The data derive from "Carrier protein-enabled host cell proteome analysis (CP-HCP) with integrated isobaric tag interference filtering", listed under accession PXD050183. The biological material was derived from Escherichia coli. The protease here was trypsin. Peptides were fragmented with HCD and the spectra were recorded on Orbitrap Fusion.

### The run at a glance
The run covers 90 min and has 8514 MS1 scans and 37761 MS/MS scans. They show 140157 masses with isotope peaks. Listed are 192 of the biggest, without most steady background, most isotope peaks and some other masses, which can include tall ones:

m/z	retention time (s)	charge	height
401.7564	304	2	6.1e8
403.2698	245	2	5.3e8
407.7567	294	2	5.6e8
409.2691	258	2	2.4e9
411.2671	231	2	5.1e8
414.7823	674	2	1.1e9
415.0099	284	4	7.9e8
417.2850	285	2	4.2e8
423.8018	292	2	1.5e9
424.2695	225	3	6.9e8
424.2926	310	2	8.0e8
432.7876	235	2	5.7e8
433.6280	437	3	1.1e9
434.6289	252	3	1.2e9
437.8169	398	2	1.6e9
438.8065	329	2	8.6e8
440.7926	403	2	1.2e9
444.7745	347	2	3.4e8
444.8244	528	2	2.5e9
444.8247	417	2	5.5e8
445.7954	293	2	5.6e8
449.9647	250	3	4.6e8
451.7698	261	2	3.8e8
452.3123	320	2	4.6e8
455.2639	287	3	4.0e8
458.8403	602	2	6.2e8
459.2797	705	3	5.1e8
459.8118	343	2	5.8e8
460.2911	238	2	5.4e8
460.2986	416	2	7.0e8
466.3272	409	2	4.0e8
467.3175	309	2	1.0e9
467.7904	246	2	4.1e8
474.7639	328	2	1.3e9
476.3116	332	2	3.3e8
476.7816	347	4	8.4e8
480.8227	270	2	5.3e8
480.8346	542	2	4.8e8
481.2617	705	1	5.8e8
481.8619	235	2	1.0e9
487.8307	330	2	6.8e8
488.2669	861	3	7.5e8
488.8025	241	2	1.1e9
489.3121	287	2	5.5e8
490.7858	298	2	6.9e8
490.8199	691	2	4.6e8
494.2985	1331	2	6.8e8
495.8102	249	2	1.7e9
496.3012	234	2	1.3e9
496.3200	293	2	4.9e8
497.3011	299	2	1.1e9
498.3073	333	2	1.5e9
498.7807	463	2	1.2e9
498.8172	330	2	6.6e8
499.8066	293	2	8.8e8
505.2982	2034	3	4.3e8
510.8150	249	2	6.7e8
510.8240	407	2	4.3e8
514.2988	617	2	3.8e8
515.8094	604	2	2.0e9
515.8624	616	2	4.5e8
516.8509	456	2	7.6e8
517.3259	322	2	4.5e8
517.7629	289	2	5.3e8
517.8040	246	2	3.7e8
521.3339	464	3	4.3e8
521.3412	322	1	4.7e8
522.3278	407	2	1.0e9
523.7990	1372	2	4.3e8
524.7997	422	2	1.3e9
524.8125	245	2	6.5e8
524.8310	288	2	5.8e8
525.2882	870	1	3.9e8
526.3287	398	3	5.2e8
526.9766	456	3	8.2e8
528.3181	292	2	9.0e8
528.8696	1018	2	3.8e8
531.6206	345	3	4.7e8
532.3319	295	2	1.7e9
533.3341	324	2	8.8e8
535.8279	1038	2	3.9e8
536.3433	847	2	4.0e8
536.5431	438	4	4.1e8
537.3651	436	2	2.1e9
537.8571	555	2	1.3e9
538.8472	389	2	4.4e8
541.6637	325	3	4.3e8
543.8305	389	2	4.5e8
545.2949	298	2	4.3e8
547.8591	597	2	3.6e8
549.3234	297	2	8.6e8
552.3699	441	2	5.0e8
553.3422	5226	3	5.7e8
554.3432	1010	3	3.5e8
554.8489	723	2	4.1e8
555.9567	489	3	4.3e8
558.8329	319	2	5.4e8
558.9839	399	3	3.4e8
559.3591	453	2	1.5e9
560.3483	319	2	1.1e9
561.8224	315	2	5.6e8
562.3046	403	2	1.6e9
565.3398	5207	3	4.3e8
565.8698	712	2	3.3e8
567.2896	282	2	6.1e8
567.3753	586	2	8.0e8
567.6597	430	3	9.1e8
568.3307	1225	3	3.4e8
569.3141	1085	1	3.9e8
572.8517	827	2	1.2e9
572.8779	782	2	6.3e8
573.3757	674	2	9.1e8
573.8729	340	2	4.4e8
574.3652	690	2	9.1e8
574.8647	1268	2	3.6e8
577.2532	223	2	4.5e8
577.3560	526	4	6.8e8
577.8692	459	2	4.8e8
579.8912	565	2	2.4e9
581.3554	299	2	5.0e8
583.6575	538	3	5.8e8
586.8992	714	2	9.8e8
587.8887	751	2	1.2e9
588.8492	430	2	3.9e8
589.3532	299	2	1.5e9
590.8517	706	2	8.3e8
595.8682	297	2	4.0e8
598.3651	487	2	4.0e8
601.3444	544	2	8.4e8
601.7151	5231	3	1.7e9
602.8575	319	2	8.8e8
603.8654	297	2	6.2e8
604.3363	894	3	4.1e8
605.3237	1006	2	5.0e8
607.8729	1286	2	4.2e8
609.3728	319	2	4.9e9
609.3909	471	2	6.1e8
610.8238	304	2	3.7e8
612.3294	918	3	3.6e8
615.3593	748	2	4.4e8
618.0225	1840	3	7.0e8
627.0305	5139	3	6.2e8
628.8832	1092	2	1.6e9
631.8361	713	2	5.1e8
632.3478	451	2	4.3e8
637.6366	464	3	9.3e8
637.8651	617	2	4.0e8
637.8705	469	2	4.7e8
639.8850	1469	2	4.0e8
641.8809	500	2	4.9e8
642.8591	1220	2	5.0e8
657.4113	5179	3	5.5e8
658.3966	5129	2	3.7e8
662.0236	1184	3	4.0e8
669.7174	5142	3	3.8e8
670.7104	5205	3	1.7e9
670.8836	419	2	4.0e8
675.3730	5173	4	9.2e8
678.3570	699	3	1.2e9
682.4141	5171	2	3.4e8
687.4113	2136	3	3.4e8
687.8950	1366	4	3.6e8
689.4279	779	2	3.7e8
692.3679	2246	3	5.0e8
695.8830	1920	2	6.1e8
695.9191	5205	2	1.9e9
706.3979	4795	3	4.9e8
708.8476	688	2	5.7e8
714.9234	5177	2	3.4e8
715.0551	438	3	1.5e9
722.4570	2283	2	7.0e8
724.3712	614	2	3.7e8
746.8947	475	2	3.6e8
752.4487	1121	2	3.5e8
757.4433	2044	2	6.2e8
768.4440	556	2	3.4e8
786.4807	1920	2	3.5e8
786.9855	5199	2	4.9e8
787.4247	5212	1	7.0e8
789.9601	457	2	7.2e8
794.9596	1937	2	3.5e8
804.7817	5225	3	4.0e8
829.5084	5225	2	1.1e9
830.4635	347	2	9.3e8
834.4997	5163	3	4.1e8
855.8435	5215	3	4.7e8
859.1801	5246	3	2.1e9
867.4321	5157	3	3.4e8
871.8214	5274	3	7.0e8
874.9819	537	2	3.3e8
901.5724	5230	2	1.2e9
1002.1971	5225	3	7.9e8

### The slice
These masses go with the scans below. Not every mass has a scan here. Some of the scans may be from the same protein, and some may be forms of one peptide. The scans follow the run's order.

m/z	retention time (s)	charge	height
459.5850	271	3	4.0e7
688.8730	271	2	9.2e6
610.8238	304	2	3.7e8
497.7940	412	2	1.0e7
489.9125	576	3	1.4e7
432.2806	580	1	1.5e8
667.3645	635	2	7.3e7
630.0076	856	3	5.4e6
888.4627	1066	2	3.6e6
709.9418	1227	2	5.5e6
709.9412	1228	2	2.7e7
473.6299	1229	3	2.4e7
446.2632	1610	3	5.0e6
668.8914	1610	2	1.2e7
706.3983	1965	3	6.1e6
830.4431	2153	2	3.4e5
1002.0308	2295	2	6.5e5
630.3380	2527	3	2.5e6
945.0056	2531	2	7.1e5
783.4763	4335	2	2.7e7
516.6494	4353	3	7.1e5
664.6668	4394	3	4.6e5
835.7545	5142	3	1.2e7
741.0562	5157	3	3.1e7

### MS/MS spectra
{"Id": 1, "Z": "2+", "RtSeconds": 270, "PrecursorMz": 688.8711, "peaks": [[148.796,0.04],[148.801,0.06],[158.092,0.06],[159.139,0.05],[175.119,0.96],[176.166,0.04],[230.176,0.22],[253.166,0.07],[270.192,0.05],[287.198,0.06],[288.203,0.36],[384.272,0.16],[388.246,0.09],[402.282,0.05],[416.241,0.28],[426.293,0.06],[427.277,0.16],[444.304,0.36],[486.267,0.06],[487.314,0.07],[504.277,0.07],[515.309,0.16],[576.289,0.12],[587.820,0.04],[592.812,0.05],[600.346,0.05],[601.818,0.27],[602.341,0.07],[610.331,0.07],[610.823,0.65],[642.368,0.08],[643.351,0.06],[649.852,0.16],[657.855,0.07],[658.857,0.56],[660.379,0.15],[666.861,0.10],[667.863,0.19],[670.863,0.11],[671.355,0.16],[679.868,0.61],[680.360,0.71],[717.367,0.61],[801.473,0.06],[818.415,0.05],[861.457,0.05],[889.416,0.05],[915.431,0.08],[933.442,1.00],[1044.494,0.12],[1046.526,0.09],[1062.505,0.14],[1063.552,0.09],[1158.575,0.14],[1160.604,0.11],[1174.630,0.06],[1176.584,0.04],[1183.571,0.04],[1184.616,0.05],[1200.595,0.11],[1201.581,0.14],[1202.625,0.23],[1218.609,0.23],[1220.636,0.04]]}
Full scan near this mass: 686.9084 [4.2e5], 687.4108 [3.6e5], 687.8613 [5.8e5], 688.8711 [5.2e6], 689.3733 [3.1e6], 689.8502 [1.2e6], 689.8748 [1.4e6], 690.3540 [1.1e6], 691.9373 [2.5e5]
Fragment ions: 175.119 is y1+ | 444.304 is y3+ | 660.379 is y5+ | 287.198 is b1+ | 416.241 is b2+ | 515.309 is b3+ | 602.341 is b4+ | 717.367 is b5+ | 818.415 is b6+ | 933.442 is b7+ | 1046.526 is b8+ | 1202.625 is b9+ | 601.818 is b9++ | 158.092 is y1-NH3+ | 426.293 is y3-H2O+ | 427.277 is y3-NH3+ | 642.368 is y5-H2O+ | 643.351 is y5-NH3+ | 915.431 is b7-H2O+ | 1184.616 is b9-H2O+ | 592.812 is b9-H2O++ | 388.246 is a2+ | 487.314 is a3+ | 1174.630 is a9+ | 679.868 is p-H2O++ | 680.360 is p-NH3++ | 270.192 is int. IR | 486.267 is int. TDIR
Suggested sequence: (+229.16)-GEVSDTDIRR
Est. probability: 0.99
Source protein: Uronate isomerase (uxaC, P0A8G3)

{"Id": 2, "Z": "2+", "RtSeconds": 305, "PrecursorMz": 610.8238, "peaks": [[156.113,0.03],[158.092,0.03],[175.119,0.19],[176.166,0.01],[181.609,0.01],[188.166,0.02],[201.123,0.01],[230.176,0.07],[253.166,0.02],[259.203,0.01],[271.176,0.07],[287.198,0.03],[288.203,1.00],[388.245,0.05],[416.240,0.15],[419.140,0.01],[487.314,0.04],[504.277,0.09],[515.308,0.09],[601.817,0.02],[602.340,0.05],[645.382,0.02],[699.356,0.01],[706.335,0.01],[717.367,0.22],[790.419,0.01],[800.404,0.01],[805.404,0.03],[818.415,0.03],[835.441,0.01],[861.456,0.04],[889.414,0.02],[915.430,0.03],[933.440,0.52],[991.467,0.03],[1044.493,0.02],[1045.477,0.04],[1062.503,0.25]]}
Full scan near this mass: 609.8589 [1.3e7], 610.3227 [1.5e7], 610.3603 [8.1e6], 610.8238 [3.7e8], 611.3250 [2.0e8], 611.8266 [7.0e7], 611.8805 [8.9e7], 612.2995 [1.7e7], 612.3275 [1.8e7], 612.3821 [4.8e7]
Against scan 1, the neutral mass is about 156.09 Da lighter. Shared peaks include scan 1's b2+, b3+, b4+, b5+, b6+, b7+ and y1+. Moved by the same mass: scan 1's y3+ to 288.203 (y2+ here), y5+ to 504.277 (y4+ here).
Fragment ions: 175.119 is y1+ | 288.203 is y2+ | 504.277 is y4+ | 706.335 is y6+ | 805.404 is y7+ | 416.240 is b2+ | 515.308 is b3+ | 602.340 is b4+ | 717.367 is b5+ | 818.415 is b6+ | 933.440 is b7+ | 158.092 is y1-NH3+ | 271.176 is y2-NH3+ | 699.356 is b5-H2O+ | 800.404 is b6-H2O+ | 915.430 is b7-H2O+ | 388.245 is a2+ | 487.314 is a3+ | 790.419 is a6+ | 601.817 is p-H2O++ | 419.140 is int. SDTD
Suggested sequence: (+229.16)-GEVSDTDIR
Est. probability: 0.99
Source protein: Uronate isomerase (uxaC, P0A8G3)

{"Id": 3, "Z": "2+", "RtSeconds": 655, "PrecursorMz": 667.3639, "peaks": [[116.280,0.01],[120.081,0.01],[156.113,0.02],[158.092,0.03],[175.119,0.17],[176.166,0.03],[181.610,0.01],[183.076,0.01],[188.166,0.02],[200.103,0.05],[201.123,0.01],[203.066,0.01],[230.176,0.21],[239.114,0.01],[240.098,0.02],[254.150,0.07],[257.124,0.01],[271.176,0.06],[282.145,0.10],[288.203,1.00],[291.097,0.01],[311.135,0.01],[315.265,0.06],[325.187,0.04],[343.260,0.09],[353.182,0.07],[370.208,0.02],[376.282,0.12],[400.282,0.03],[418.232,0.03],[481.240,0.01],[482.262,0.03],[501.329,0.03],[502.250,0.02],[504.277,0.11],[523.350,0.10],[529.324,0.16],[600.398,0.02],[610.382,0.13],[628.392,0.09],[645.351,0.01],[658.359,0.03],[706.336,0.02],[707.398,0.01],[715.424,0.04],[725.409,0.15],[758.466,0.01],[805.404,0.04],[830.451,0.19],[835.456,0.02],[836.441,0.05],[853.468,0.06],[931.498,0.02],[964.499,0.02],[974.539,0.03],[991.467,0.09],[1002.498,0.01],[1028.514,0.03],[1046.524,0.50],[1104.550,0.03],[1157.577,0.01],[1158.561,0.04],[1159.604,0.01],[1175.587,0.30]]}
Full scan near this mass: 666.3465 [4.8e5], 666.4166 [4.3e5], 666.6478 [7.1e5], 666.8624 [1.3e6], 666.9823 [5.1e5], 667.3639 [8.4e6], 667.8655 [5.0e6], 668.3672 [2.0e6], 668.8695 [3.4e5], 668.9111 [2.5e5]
Compared with scan 2, the neutral mass is about 113.08 Da heavier. Shared peaks include that scan's y1+, y2+, y4+, y6+ and y7+. Shifted by that mass: scan 2's b2+ to 529.324 (b3+ here), b3+ to 628.392 (b4+ here), b4+ to 715.424 (b5+ here), b5+ to 830.451 (b6+ here), b6+ to 931.498 (b7+ here).
Fragment ions: 175.119 is y1+ | 288.203 is y2+ | 504.277 is y4+ | 706.336 is y6+ | 805.404 is y7+ | 991.467 is y9+ | 343.260 is b1+ | 400.282 is b2+ | 529.324 is b3+ | 628.392 is b4+ | 715.424 is b5+ | 830.451 is b6+ | 931.498 is b7+ | 1046.524 is b8+ | 1159.604 is b9+ | 158.092 is y1-NH3+ | 271.176 is y2-NH3+ | 610.382 is b4-H2O+ | 1028.514 is b8-H2O+ | 315.265 is a1+ | 501.329 is a3+ | 600.398 is a4+ | 658.359 is p-H2O++ | 203.066 is int. SD
Suggested sequence: (+229.16)-LGEVSDTDIR
Est. probability: 0.99
Source protein: Uronate isomerase (uxaC, P0A8G3)

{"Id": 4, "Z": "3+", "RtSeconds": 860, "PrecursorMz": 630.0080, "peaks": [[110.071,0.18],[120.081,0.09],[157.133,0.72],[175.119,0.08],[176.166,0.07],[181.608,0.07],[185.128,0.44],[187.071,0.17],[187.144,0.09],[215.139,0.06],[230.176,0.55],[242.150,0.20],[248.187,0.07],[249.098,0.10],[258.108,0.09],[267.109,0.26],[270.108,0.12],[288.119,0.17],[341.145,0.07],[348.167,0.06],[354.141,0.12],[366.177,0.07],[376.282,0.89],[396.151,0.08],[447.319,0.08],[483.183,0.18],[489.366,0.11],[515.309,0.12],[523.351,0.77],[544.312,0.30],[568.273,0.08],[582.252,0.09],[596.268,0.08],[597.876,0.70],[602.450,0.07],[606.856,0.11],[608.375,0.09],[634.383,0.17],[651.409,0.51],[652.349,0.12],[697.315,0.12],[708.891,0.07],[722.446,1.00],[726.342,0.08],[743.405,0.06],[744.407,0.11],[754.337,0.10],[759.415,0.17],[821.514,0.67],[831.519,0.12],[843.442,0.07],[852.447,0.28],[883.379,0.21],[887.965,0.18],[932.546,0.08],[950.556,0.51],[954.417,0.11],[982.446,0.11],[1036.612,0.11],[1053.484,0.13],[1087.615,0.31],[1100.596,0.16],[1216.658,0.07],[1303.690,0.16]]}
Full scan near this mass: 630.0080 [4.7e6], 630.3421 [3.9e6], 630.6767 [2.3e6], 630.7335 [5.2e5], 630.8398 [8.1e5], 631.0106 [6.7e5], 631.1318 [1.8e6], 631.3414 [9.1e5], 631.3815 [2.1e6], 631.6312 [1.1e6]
Fragment ions: 376.282 is y1+ | 523.351 is y2+ | 651.409 is y3+ | 722.446 is y4+ | 821.514 is y5+ | 950.556 is y6+ | 1087.615 is y7+ | 544.312 is y7++ | 1216.658 is y8+ | 1303.690 is y9+ | 652.349 is y9++ | 708.891 is y10++ | 759.415 is y11++ | 852.447 is y13++ | 887.965 is y14++ | 185.128 is b2+ | 242.150 is b3+ | 634.383 is y3-NH3+ | 932.546 is y6-H2O+ | 843.442 is y13-H2O++ | 157.133 is a2+ | 187.071 is int. GE | 187.144 is int. TL-CO | 215.139 is int. TL | 249.098 is int. EH-H2O | 258.108 is int. AGE | 267.109 is int. EH | 270.108 is int. GET-H2O | 288.119 is int. GET | 348.167 is int. HEV-H2O | 354.141 is int. SEH | 366.177 is int. HEV | 396.151 is int. EHE | 483.183 is int. SEHE | 110.071 is immonium H | 120.081 is immonium F
Suggested sequence: LAGETLSEHEVAQFK(+229.16)
Est. probability: 0.99
Source protein: Uronate isomerase (uxaC, P0A8G3)

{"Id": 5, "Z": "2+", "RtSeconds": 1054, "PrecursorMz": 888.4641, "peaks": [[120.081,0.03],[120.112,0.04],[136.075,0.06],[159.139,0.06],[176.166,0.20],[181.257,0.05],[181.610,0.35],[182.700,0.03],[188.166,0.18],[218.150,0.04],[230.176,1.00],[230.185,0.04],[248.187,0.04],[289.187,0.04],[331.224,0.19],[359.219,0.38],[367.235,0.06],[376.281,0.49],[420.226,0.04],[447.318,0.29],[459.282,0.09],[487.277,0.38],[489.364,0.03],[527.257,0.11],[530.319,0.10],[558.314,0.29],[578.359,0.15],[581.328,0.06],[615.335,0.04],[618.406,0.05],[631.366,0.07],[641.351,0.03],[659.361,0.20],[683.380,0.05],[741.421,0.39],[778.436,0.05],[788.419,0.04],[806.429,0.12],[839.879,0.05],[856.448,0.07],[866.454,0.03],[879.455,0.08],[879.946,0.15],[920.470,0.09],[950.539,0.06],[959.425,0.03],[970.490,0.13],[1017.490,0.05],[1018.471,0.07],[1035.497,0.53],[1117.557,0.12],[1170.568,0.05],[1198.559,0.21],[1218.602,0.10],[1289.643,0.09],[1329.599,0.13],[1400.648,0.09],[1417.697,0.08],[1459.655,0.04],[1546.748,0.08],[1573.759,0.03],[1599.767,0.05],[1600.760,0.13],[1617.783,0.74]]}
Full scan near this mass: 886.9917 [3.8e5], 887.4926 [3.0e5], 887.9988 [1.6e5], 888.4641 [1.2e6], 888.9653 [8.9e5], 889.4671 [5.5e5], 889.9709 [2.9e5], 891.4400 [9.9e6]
Fragment ions: 376.281 is y1+ | 447.318 is y2+ | 578.359 is y3+ | 741.421 is y4+ | 856.448 is y5+ | 970.490 is y6+ | 1117.557 is y7+ | 1218.602 is y8+ | 1289.643 is y9+ | 1417.697 is y10+ | 359.219 is b1+ | 487.277 is b2+ | 558.314 is b3+ | 659.361 is b4+ | 806.429 is b5+ | 920.470 is b6+ | 1035.497 is b7+ | 1198.559 is b8+ | 1329.599 is b9+ | 1400.648 is b10+ | 641.351 is b4-H2O+ | 788.419 is b5-H2O+ | 1017.490 is b7-H2O+ | 1018.471 is b7-NH3+ | 331.224 is a1+ | 459.282 is a2+ | 530.319 is a3+ | 631.366 is a4+ | 778.436 is a5+ | 1170.568 is a8+ | 879.455 is p-H2O++ | 879.946 is p-NH3++ | 120.081 is immonium F | 136.075 is immonium Y
Suggested sequence: (+229.16)-EQATFNDYMAK(+229.16)
Est. probability: 0.99
Source protein: Uronate isomerase (uxaC, P0A8G3)

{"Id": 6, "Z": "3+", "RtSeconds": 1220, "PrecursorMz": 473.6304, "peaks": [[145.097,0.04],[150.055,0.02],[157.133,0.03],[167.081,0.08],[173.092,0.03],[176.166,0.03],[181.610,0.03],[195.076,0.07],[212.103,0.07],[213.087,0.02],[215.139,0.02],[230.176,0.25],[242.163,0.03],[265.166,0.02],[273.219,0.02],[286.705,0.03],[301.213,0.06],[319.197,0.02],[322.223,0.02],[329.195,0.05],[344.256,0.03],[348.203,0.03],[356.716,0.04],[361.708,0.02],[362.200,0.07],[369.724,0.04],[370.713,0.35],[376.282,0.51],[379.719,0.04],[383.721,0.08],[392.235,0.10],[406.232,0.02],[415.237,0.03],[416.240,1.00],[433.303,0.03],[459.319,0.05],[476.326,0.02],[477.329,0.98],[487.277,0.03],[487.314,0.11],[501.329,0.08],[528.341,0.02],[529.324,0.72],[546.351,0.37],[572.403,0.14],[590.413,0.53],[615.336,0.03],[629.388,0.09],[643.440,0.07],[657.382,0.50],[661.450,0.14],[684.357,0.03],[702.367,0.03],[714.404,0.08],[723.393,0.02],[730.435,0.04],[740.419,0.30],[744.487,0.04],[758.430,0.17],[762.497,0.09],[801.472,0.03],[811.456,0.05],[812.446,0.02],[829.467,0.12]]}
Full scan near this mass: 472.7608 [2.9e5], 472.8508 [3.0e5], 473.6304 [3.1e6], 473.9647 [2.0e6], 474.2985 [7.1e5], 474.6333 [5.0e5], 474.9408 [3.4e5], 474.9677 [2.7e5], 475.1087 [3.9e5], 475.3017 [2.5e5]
Fragment ions: 376.282 is y1+ | 477.329 is y2+ | 590.413 is y3+ | 661.450 is y4+ | 762.497 is y5+ | 301.213 is b1+ | 416.240 is b2+ | 529.324 is b3+ | 657.382 is b4+ | 758.430 is b5+ | 829.467 is b6+ | 459.319 is y2-H2O+ | 572.403 is y3-H2O+ | 286.705 is y3-H2O++ | 643.440 is y4-H2O+ | 322.223 is y4-H2O++ | 744.487 is y5-H2O+ | 740.419 is b5-H2O+ | 811.456 is b6-H2O+ | 812.446 is b6-NH3+ | 273.219 is a1+ | 501.329 is a3+ | 629.388 is a4+ | 730.435 is a5+ | 801.472 is a6+ | 145.097 is int. TA-CO | 173.092 is int. TA | 215.139 is int. LT
Suggested sequence: (+229.16)-ADLQTALTK(+229.16)
Est. probability: 0.99
Source protein: Uronate isomerase (uxaC, P0A8G3)

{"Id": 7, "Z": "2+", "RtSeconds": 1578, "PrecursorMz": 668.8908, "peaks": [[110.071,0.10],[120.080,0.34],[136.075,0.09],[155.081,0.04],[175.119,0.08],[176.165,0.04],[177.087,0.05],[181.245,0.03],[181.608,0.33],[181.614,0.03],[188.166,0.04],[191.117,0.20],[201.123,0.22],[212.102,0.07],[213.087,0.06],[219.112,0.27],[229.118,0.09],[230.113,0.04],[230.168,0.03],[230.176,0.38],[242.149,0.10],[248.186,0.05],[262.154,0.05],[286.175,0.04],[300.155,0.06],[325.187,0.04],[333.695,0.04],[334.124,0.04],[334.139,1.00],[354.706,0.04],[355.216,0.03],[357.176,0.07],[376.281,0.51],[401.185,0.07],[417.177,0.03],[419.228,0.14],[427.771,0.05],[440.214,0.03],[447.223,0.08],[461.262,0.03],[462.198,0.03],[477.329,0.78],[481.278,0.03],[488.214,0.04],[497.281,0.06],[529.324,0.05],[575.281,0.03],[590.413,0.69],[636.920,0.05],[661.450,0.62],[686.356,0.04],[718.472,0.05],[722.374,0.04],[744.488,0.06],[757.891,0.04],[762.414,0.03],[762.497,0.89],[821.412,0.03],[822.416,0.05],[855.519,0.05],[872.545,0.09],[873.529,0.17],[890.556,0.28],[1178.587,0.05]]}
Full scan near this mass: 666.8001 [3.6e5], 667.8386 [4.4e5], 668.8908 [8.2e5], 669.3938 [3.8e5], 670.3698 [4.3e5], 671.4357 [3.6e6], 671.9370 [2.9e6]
Relative to scan 6, the neutral mass is about 82.10 Da lighter. Recurring here: that scan's y1+, y2+, y3+, y4+ and y5+. Shifted by that mass: that scan's b1+ to 219.112 (b2+ here), b2+ to 334.139 (b3+ here), b3+ to 447.223 (b4+ here), b4+ to 575.281 (b5+ here).
Fragment ions: 376.281 is y1+ | 477.329 is y2+ | 590.413 is y3+ | 661.450 is y4+ | 762.497 is y5+ | 890.556 is y6+ | 219.112 is b2+ | 334.139 is b3+ | 447.223 is b4+ | 575.281 is b5+ | 744.488 is y5-H2O+ | 872.545 is y6-H2O+ | 873.529 is y6-NH3+ | 191.117 is a2+ | 419.228 is a4+ | 201.123 is int. DL-CO | 212.102 is int. QT-H2O | 229.118 is int. DL | 230.113 is int. QT | 242.149 is int. LQ | 286.175 is int. TAL | 300.155 is int. ADL | 357.176 is int. DLQ | 120.080 is immonium F
Suggested sequence: FADLQTALTK(+229.16)
Est. probability: 0.99
Source protein: Uronate isomerase (uxaC, P0A8G3)

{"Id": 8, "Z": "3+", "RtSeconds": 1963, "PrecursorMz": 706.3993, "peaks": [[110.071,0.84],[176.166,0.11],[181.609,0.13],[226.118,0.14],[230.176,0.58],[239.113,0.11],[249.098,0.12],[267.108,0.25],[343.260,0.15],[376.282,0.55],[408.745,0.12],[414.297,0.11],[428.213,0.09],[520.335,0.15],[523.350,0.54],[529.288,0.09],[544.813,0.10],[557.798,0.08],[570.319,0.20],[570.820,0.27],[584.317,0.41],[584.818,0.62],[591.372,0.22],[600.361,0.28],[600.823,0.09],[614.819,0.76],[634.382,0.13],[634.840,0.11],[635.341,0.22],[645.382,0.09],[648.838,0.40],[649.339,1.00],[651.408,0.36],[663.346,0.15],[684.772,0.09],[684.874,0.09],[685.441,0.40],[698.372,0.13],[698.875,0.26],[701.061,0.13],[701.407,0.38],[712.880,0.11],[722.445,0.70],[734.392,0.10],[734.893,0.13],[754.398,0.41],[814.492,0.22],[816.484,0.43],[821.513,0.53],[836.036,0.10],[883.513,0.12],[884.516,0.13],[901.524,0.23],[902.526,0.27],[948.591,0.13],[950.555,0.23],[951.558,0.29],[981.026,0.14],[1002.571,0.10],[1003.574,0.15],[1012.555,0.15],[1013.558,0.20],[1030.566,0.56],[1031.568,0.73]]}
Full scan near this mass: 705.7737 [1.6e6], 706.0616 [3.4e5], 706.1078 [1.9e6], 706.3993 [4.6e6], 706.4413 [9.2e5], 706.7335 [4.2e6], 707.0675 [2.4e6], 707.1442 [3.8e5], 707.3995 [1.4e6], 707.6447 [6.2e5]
Relative to scan 4, this peptide measures about 229.17 Da heavier. Recurring here: scan 4's y1+, y2+, y3+, y4+, y5+ and y6+. Shifted by that mass: that scan's b2+ to 414.297.
Fragment ions: 376.282 is y1+ | 523.350 is y2+ | 651.408 is y3+ | 722.445 is y4+ | 821.513 is y5+ | 950.555 is y6+ | 343.260 is b1+ | 414.297 is b2+ | 600.361 is b4+ | 701.407 is b5+ | 814.492 is b6+ | 901.524 is b7+ | 1030.566 is b8+ | 584.317 is b9++ | 648.838 is b10++ | 698.372 is b11++ | 634.382 is y3-NH3+ | 883.513 is b7-H2O+ | 1012.555 is b8-H2O+ | 1002.571 is a8+ | 239.113 is int. EH-CO | 249.098 is int. EH-H2O | 267.108 is int. EH | 428.213 is int. EVAQ | 110.071 is immonium H | 884.516 is b7-H2O+ 13C
Suggested sequence: (+229.16)-LAGETLSEHEVAQFK(+229.16)
Est. probability: 0.99
Source protein: Uronate isomerase (uxaC, P0A8G3)

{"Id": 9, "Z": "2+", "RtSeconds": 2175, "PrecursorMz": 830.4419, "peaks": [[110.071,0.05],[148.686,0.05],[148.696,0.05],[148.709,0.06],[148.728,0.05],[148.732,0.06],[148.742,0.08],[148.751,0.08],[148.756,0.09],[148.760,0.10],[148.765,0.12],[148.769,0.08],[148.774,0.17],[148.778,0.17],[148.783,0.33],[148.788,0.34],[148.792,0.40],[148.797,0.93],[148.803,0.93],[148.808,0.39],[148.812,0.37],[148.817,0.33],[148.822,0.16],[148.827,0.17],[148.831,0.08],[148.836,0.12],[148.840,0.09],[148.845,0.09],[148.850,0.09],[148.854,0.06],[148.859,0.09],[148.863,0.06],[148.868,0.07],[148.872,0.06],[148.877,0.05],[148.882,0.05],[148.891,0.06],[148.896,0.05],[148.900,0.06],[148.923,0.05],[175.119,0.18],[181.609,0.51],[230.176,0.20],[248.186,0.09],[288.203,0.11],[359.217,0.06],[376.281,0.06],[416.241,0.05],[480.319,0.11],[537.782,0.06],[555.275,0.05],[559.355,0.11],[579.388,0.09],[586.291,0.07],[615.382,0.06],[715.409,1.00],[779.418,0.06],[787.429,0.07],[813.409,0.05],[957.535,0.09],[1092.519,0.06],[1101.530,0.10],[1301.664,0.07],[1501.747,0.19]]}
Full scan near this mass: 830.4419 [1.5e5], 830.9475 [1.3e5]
Fragment ions: none made
Suggested sequence: not identified

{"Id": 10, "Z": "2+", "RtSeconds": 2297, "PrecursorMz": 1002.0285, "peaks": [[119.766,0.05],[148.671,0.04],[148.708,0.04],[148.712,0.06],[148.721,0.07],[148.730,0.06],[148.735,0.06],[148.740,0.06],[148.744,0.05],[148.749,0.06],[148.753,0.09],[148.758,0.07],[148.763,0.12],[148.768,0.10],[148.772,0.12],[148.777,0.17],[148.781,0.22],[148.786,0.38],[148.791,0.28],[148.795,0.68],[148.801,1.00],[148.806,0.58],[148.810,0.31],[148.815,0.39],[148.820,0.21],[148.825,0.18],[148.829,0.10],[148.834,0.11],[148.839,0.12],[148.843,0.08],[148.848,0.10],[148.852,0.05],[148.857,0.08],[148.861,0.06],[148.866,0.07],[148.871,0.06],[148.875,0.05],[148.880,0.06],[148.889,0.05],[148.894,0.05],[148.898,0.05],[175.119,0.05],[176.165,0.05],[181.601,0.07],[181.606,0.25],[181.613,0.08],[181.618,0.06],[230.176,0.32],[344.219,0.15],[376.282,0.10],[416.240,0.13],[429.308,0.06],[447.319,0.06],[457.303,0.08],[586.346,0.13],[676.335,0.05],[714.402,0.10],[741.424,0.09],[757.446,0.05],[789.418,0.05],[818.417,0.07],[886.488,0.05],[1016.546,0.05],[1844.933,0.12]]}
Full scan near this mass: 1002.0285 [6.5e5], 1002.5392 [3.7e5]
Against scan 5, the neutral mass is about 227.13 Da heavier. Recurring here: scan 5's y1+, y2+ and y4+. Moved by the same mass: that scan's b1+ to 586.346 (b3+ here), b2+ to 714.402 (b4+ here), b4+ to 886.488 (b6+ here).
Fragment ions: 376.282 is y1+ | 447.319 is y2+ | 741.424 is y4+ | 344.219 is b1+ | 457.303 is b2+ | 586.346 is b3+ | 714.402 is b4+ | 886.488 is b6+ | 1016.546 is b7-NH3+ | 429.308 is a2+
Suggested sequence: (+229.16)-NIEQATFNDYMAK(+229.16)
Est. probability: 0.90
Source protein: Uronate isomerase (uxaC, P0A8G3)

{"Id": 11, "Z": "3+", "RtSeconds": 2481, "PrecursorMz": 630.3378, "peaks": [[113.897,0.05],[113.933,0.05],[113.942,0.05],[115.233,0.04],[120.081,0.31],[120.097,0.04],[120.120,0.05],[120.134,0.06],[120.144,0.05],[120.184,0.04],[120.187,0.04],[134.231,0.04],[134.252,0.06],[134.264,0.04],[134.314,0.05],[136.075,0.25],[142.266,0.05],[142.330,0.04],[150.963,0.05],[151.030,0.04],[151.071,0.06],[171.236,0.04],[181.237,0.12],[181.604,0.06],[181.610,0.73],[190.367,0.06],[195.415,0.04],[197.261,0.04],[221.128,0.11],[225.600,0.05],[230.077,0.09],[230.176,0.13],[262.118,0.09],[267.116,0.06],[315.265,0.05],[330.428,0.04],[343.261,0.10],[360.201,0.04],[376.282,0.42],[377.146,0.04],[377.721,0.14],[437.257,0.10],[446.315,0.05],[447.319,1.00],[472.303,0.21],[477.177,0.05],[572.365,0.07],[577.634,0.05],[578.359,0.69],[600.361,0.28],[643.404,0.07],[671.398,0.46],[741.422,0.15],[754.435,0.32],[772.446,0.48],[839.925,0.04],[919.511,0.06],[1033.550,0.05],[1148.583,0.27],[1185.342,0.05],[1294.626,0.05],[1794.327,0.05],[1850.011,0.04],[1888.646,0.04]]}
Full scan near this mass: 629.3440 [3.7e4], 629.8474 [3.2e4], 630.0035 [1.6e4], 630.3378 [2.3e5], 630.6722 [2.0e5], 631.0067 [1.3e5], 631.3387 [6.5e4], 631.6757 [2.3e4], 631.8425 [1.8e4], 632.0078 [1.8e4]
Relative to scan 5, the neutral mass is about 113.08 Da heavier. Recurring here: that scan's y1+, y2+, y3+ and y4+. Shifted by that mass: that scan's b1+ to 472.303 (b2+ here), b2+ to 600.361 (b3+ here), b3+ to 671.398 (b4+ here), b4+ to 772.446 (b5+ here), b5+ to 919.511 (b6+ here).
Fragment ions: 376.282 is y1+ | 447.319 is y2+ | 578.359 is y3+ | 741.422 is y4+ | 343.261 is b1+ | 472.303 is b2+ | 600.361 is b3+ | 671.398 is b4+ | 772.446 is b5+ | 919.511 is b6+ | 1033.550 is b7+ | 1148.583 is b8+ | 754.435 is b5-H2O+ | 1294.626 is b9-NH3+ | 315.265 is a1+ | 572.365 is a3+ | 643.404 is a4+ | 230.077 is int. ND | 262.118 is int. FN | 377.146 is int. FND | 120.081 is immonium F | 136.075 is immonium Y
Suggested sequence: (+229.16)-IEQATFNDYMAK(+229.16)
Est. probability: 0.99
Source protein: Uronate isomerase (uxaC, P0A8G3)

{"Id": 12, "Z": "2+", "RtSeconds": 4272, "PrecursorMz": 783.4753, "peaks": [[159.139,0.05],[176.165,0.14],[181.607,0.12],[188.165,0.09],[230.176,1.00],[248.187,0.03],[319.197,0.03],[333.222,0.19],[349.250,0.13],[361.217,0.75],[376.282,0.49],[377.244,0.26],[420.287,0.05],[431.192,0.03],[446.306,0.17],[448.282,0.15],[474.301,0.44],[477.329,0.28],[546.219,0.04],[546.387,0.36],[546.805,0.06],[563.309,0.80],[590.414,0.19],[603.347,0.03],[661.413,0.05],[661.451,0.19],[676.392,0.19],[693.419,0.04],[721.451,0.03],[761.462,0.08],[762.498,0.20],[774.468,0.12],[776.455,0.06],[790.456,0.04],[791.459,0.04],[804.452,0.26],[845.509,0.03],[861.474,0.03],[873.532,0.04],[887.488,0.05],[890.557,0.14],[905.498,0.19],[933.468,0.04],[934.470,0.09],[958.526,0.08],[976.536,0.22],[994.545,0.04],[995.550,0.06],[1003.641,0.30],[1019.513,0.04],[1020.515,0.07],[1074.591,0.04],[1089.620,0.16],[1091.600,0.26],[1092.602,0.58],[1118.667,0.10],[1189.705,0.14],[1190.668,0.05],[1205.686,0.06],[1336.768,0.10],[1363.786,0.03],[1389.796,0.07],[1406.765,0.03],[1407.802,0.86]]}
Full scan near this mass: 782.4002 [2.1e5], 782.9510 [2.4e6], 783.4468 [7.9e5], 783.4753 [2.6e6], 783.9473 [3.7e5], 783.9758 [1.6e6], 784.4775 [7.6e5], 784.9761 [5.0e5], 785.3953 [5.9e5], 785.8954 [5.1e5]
Relative to scan 7, this peptide measures about 229.17 Da heavier. Recurring here: scan 7's y1+, y2+, y3+, y4+, y5+ and y6+. Shifted by that mass: that scan's b2+ to 448.282, b3+ to 563.309, b4+ to 676.392, b5+ to 804.452.
Fragment ions: 376.282 is y1+ | 477.329 is y2+ | 590.414 is y3+ | 661.451 is y4+ | 762.498 is y5+ | 890.557 is y6+ | 1003.641 is y7+ | 1118.667 is y8+ | 1189.705 is y9+ | 377.244 is b1+ | 448.282 is b2+ | 563.309 is b3+ | 676.392 is b4+ | 804.452 is b5+ | 905.498 is b6+ | 976.536 is b7+ | 1089.620 is b8+ | 1190.668 is b9+ | 873.532 is y6-NH3+ | 887.488 is b6-H2O+ | 958.526 is b7-H2O+ | 349.250 is a1+ | 420.287 is a2+ | 776.455 is a5+ | 774.468 is p-H2O++
Suggested sequence: (+229.16)-FADLQTALTK(+229.16)
Est. probability: 0.99
Source protein: Uronate isomerase (uxaC, P0A8G3)
Probable co-eluting peptide: (+229.16)-MIPGFEDGIK(+229.16) (2+), giving 474.301 is b2+ | 546.387 is y3+ | 661.413 is y4+ | 790.456 is y5+ | 994.545 is y7+ | 1019.513 is b7+ | 1091.600 is y8+

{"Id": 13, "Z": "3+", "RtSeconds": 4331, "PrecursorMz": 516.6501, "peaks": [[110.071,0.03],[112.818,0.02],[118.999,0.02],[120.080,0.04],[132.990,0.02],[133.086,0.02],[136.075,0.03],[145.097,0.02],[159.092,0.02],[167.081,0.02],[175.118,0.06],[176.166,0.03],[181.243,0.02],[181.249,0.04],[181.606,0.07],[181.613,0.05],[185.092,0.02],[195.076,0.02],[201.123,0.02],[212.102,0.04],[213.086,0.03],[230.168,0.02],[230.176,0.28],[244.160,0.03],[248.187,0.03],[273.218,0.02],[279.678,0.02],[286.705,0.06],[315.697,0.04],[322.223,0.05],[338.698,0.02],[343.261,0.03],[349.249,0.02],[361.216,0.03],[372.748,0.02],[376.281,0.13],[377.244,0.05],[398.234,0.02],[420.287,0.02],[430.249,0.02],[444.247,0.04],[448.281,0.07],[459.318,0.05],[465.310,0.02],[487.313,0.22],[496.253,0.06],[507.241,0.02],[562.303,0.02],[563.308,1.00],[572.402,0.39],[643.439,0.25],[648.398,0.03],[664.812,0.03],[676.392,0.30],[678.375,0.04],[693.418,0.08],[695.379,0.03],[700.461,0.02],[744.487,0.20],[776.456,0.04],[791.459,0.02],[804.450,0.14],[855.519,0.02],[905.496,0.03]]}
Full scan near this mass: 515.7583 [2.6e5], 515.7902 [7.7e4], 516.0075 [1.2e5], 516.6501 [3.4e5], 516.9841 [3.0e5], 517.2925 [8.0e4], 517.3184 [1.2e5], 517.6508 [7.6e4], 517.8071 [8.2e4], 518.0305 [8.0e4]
Relative to scan 12, the neutral mass is about 18.01 Da lighter. Recurring here: scan 12's b1+, b2+, b3+, b4+, b5+, b6+ and y1+. Moved by the same mass: scan 12's y2+ to 459.318, y3+ to 572.402, y4+ to 643.439, y5+ to 744.487.
Fragment ions: 376.281 is y1+ | 459.318 is y2+ | 572.402 is y3+ | 286.705 is y3++ | 643.439 is y4+ | 322.223 is y4++ | 744.487 is y5+ | 372.748 is y5++ | 377.244 is b1+ | 448.281 is b2+ | 563.308 is b3+ | 676.392 is b4+ | 804.450 is b5+ | 905.496 is b6+ | 855.519 is y6-NH3+ | 349.249 is a1+ | 420.287 is a2+ | 648.398 is a4+ | 776.456 is a5+ | 120.080 is immonium F
Suggested sequence: (+229.16)-FADLQTALT(-18.01)K(+229.16)
Est. probability: 0.90
Source protein: Uronate isomerase (uxaC, P0A8G3)

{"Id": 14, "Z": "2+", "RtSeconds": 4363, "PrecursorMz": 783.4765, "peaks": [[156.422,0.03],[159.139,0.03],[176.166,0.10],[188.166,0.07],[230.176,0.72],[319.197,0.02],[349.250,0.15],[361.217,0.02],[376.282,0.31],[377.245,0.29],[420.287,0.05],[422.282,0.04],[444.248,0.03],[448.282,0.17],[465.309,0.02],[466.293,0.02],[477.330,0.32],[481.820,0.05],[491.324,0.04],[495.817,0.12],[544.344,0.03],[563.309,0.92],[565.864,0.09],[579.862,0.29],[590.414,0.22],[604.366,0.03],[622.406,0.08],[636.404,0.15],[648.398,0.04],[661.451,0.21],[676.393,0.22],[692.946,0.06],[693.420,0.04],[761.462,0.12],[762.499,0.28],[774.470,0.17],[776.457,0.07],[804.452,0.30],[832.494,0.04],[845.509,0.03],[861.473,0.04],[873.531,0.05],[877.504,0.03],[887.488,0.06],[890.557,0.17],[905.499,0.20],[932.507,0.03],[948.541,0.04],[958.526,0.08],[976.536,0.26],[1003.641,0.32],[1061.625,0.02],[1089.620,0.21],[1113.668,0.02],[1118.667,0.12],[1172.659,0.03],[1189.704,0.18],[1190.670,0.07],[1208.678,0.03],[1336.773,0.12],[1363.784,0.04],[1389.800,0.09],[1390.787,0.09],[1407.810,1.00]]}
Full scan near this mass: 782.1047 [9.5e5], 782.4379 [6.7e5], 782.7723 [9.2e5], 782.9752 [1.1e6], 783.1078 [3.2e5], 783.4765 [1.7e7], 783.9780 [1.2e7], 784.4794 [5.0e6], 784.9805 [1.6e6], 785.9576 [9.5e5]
Same precursor as scan 12, but 2 min later. The peaks in common include scan 12's y2+, y3+, y4+, y5+, y6+, y7+, y8+ and y9+.
Fragment ions: 376.282 is y1+ | 477.330 is y2+ | 590.414 is y3+ | 661.451 is y4+ | 762.499 is y5+ | 890.557 is y6+ | 1003.641 is y7+ | 1118.667 is y8+ | 1189.704 is y9+ | 377.245 is b1+ | 448.282 is b2+ | 563.309 is b3+ | 676.393 is b4+ | 804.452 is b5+ | 905.499 is b6+ | 976.536 is b7+ | 1089.620 is b8+ | 1190.670 is b9+ | 873.531 is y6-NH3+ | 887.488 is b6-H2O+ | 958.526 is b7-H2O+ | 1172.659 is b9-H2O+ | 349.250 is a1+ | 420.287 is a2+ | 648.398 is a4+ | 776.457 is a5+ | 877.504 is a6+ | 948.541 is a7+ | 1061.625 is a8+ | 774.470 is p-H2O++
Suggested sequence: (+229.16)-FADLQTALTK(+229.16)
Est. probability: 0.99
Source protein: Uronate isomerase (uxaC, P0A8G3)

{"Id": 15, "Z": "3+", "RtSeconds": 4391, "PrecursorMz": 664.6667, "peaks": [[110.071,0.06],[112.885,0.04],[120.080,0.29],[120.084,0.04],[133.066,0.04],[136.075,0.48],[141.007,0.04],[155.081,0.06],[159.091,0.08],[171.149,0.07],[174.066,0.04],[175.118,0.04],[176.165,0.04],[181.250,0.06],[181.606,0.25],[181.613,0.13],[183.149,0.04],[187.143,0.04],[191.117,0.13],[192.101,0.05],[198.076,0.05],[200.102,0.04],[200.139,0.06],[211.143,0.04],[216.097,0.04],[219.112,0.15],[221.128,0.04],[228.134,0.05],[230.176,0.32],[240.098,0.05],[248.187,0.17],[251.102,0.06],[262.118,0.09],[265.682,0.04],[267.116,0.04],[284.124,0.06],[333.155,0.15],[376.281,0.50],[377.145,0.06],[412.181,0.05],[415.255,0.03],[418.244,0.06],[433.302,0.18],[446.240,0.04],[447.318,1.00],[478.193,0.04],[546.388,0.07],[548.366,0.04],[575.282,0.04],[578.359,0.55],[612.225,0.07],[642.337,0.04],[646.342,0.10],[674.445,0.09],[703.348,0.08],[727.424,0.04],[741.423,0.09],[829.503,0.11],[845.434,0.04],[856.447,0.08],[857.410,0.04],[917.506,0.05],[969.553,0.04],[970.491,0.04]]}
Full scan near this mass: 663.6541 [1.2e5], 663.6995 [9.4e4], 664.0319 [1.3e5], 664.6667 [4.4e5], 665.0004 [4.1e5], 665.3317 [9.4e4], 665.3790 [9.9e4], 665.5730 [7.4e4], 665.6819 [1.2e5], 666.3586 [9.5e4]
Compared with scan 10, the neutral mass is about 11.06 Da lighter. Recurring here: scan 10's y1+, y2+ and y4+. Moved by the same mass: that scan's b1+ to 333.155 (b3+ here), b2+ to 446.240 (b4+ here), b3+ to 575.282 (b5+ here), b4+ to 703.348 (b6+ here).
Fragment ions: 376.281 is y1+ | 447.318 is y2+ | 578.359 is y3+ | 741.423 is y4+ | 856.447 is y5+ | 970.491 is y6+ | 219.112 is b2+ | 333.155 is b3+ | 446.240 is b4+ | 575.282 is b5+ | 703.348 is b6+ | 857.410 is b8-H2O+ | 191.117 is a2+ | 418.244 is a4+ | 200.102 is int. QA | 200.139 is int. NI-CO | 228.134 is int. NI | 262.118 is int. FN | 377.145 is int. FND | 478.193 is int. TFND | 120.080 is immonium F | 136.075 is immonium Y
Suggested sequence: AFNIEQATFNDYMAK(+229.16)
Est. probability: 0.99
Source protein: Uronate isomerase (uxaC, P0A8G3)

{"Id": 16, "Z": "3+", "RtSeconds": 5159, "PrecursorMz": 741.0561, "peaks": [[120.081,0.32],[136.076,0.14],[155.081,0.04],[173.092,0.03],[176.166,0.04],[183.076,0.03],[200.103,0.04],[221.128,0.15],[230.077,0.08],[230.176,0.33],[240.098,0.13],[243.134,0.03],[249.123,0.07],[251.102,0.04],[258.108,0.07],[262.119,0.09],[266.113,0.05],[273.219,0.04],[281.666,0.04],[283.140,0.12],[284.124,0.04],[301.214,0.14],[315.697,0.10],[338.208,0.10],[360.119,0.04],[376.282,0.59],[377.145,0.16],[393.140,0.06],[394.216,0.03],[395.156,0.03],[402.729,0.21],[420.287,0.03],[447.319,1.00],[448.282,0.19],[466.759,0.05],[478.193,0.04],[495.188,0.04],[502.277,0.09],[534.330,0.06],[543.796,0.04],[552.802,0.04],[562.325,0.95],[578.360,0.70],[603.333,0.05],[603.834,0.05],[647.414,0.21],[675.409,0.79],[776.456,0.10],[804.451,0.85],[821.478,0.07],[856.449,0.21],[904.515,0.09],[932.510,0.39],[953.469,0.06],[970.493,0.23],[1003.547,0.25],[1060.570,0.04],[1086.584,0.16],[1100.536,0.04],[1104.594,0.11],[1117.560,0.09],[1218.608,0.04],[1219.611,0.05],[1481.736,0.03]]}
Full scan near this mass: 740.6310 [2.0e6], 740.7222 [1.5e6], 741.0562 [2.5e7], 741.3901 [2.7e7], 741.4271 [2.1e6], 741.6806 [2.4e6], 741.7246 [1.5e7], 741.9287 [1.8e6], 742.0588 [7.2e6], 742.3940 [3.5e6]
Against scan 15, this peptide measures about 229.17 Da heavier. Shared peaks include scan 15's y1+, y2+, y3+, y5+ and y6+. Shifted by that mass: that scan's b2+ to 448.282, b3+ to 562.325, b4+ to 675.409, b5+ to 804.451, b6+ to 932.510.
Fragment ions: 376.282 is y1+ | 447.319 is y2+ | 578.360 is y3+ | 856.449 is y5+ | 970.493 is y6+ | 1117.560 is y7+ | 1218.608 is y8+ | 301.214 is b1+ | 448.282 is b2+ | 562.325 is b3+ | 675.409 is b4+ | 804.451 is b5+ | 932.510 is b6+ | 1003.547 is b7+ | 1104.594 is b8+ | 953.469 is y6-NH3+ | 1100.536 is y7-NH3+ | 1086.584 is b8-H2O+ | 273.219 is a1+ | 420.287 is a2+ | 534.330 is a3+ | 647.414 is a4+ | 776.456 is a5+ | 904.515 is a6+ | 155.081 is int. AT-H2O | 173.092 is int. AT | 200.103 is int. QA | 221.128 is int. TF-CO | 230.077 is int. ND | 240.098 is int. EQ-H2O | 243.134 is int. IE | 249.123 is int. TF | 258.108 is int. EQ | 262.119 is int. FN | 377.145 is int. FND | 393.140 is int. NDY | 478.193 is int. TFND | 120.081 is immonium F | 136.076 is immonium Y | 1219.611 is y8+ 13C
Suggested sequence: (+229.16)-AFNIEQATFNDYMAK(+229.16)
Est. probability: 0.99
Source protein: Uronate isomerase (uxaC, P0A8G3)

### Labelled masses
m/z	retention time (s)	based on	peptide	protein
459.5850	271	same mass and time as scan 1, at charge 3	(+229.16)-GEVSDTDIRR	uxaC
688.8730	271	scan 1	(+229.16)-GEVSDTDIRR	uxaC
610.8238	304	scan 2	(+229.16)-GEVSDTDIR	uxaC
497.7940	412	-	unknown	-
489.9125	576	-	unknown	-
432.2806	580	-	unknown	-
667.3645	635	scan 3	(+229.16)-LGEVSDTDIR	uxaC
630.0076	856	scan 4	LAGETLSEHEVAQFK(+229.16)	uxaC
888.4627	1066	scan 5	(+229.16)-EQATFNDYMAK(+229.16)	uxaC
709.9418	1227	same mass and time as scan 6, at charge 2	(+229.16)-ADLQTALTK(+229.16)	uxaC
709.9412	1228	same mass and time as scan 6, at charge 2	(+229.16)-ADLQTALTK(+229.16)	uxaC
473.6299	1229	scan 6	(+229.16)-ADLQTALTK(+229.16)	uxaC
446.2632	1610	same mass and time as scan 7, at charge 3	FADLQTALTK(+229.16)	uxaC
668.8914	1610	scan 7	FADLQTALTK(+229.16)	uxaC
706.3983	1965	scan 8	(+229.16)-LAGETLSEHEVAQFK(+229.16)	uxaC
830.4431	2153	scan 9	unknown	-
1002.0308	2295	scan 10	(+229.16)-NIEQATFNDYMAK(+229.16)	uxaC
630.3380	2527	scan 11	(+229.16)-IEQATFNDYMAK(+229.16)	uxaC
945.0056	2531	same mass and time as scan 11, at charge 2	(+229.16)-IEQATFNDYMAK(+229.16)	uxaC
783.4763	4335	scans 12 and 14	(+229.16)-FADLQTALTK(+229.16)	uxaC
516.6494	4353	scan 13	(+229.16)-FADLQTALT(-18.01)K(+229.16)	uxaC
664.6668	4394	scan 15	AFNIEQATFNDYMAK(+229.16)	uxaC
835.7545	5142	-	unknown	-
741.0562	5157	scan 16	(+229.16)-AFNIEQATFNDYMAK(+229.16)	uxaC

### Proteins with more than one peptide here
- Scans 1, 2, 3, 4, 5, 6, 7, 8, 10, 11, 12, 13, 14, 15 and 16: 10 peptides of Uronate isomerase (uxaC, P0A8G3). These scans cover residues 189-224 and 262-276 of its 470 residues.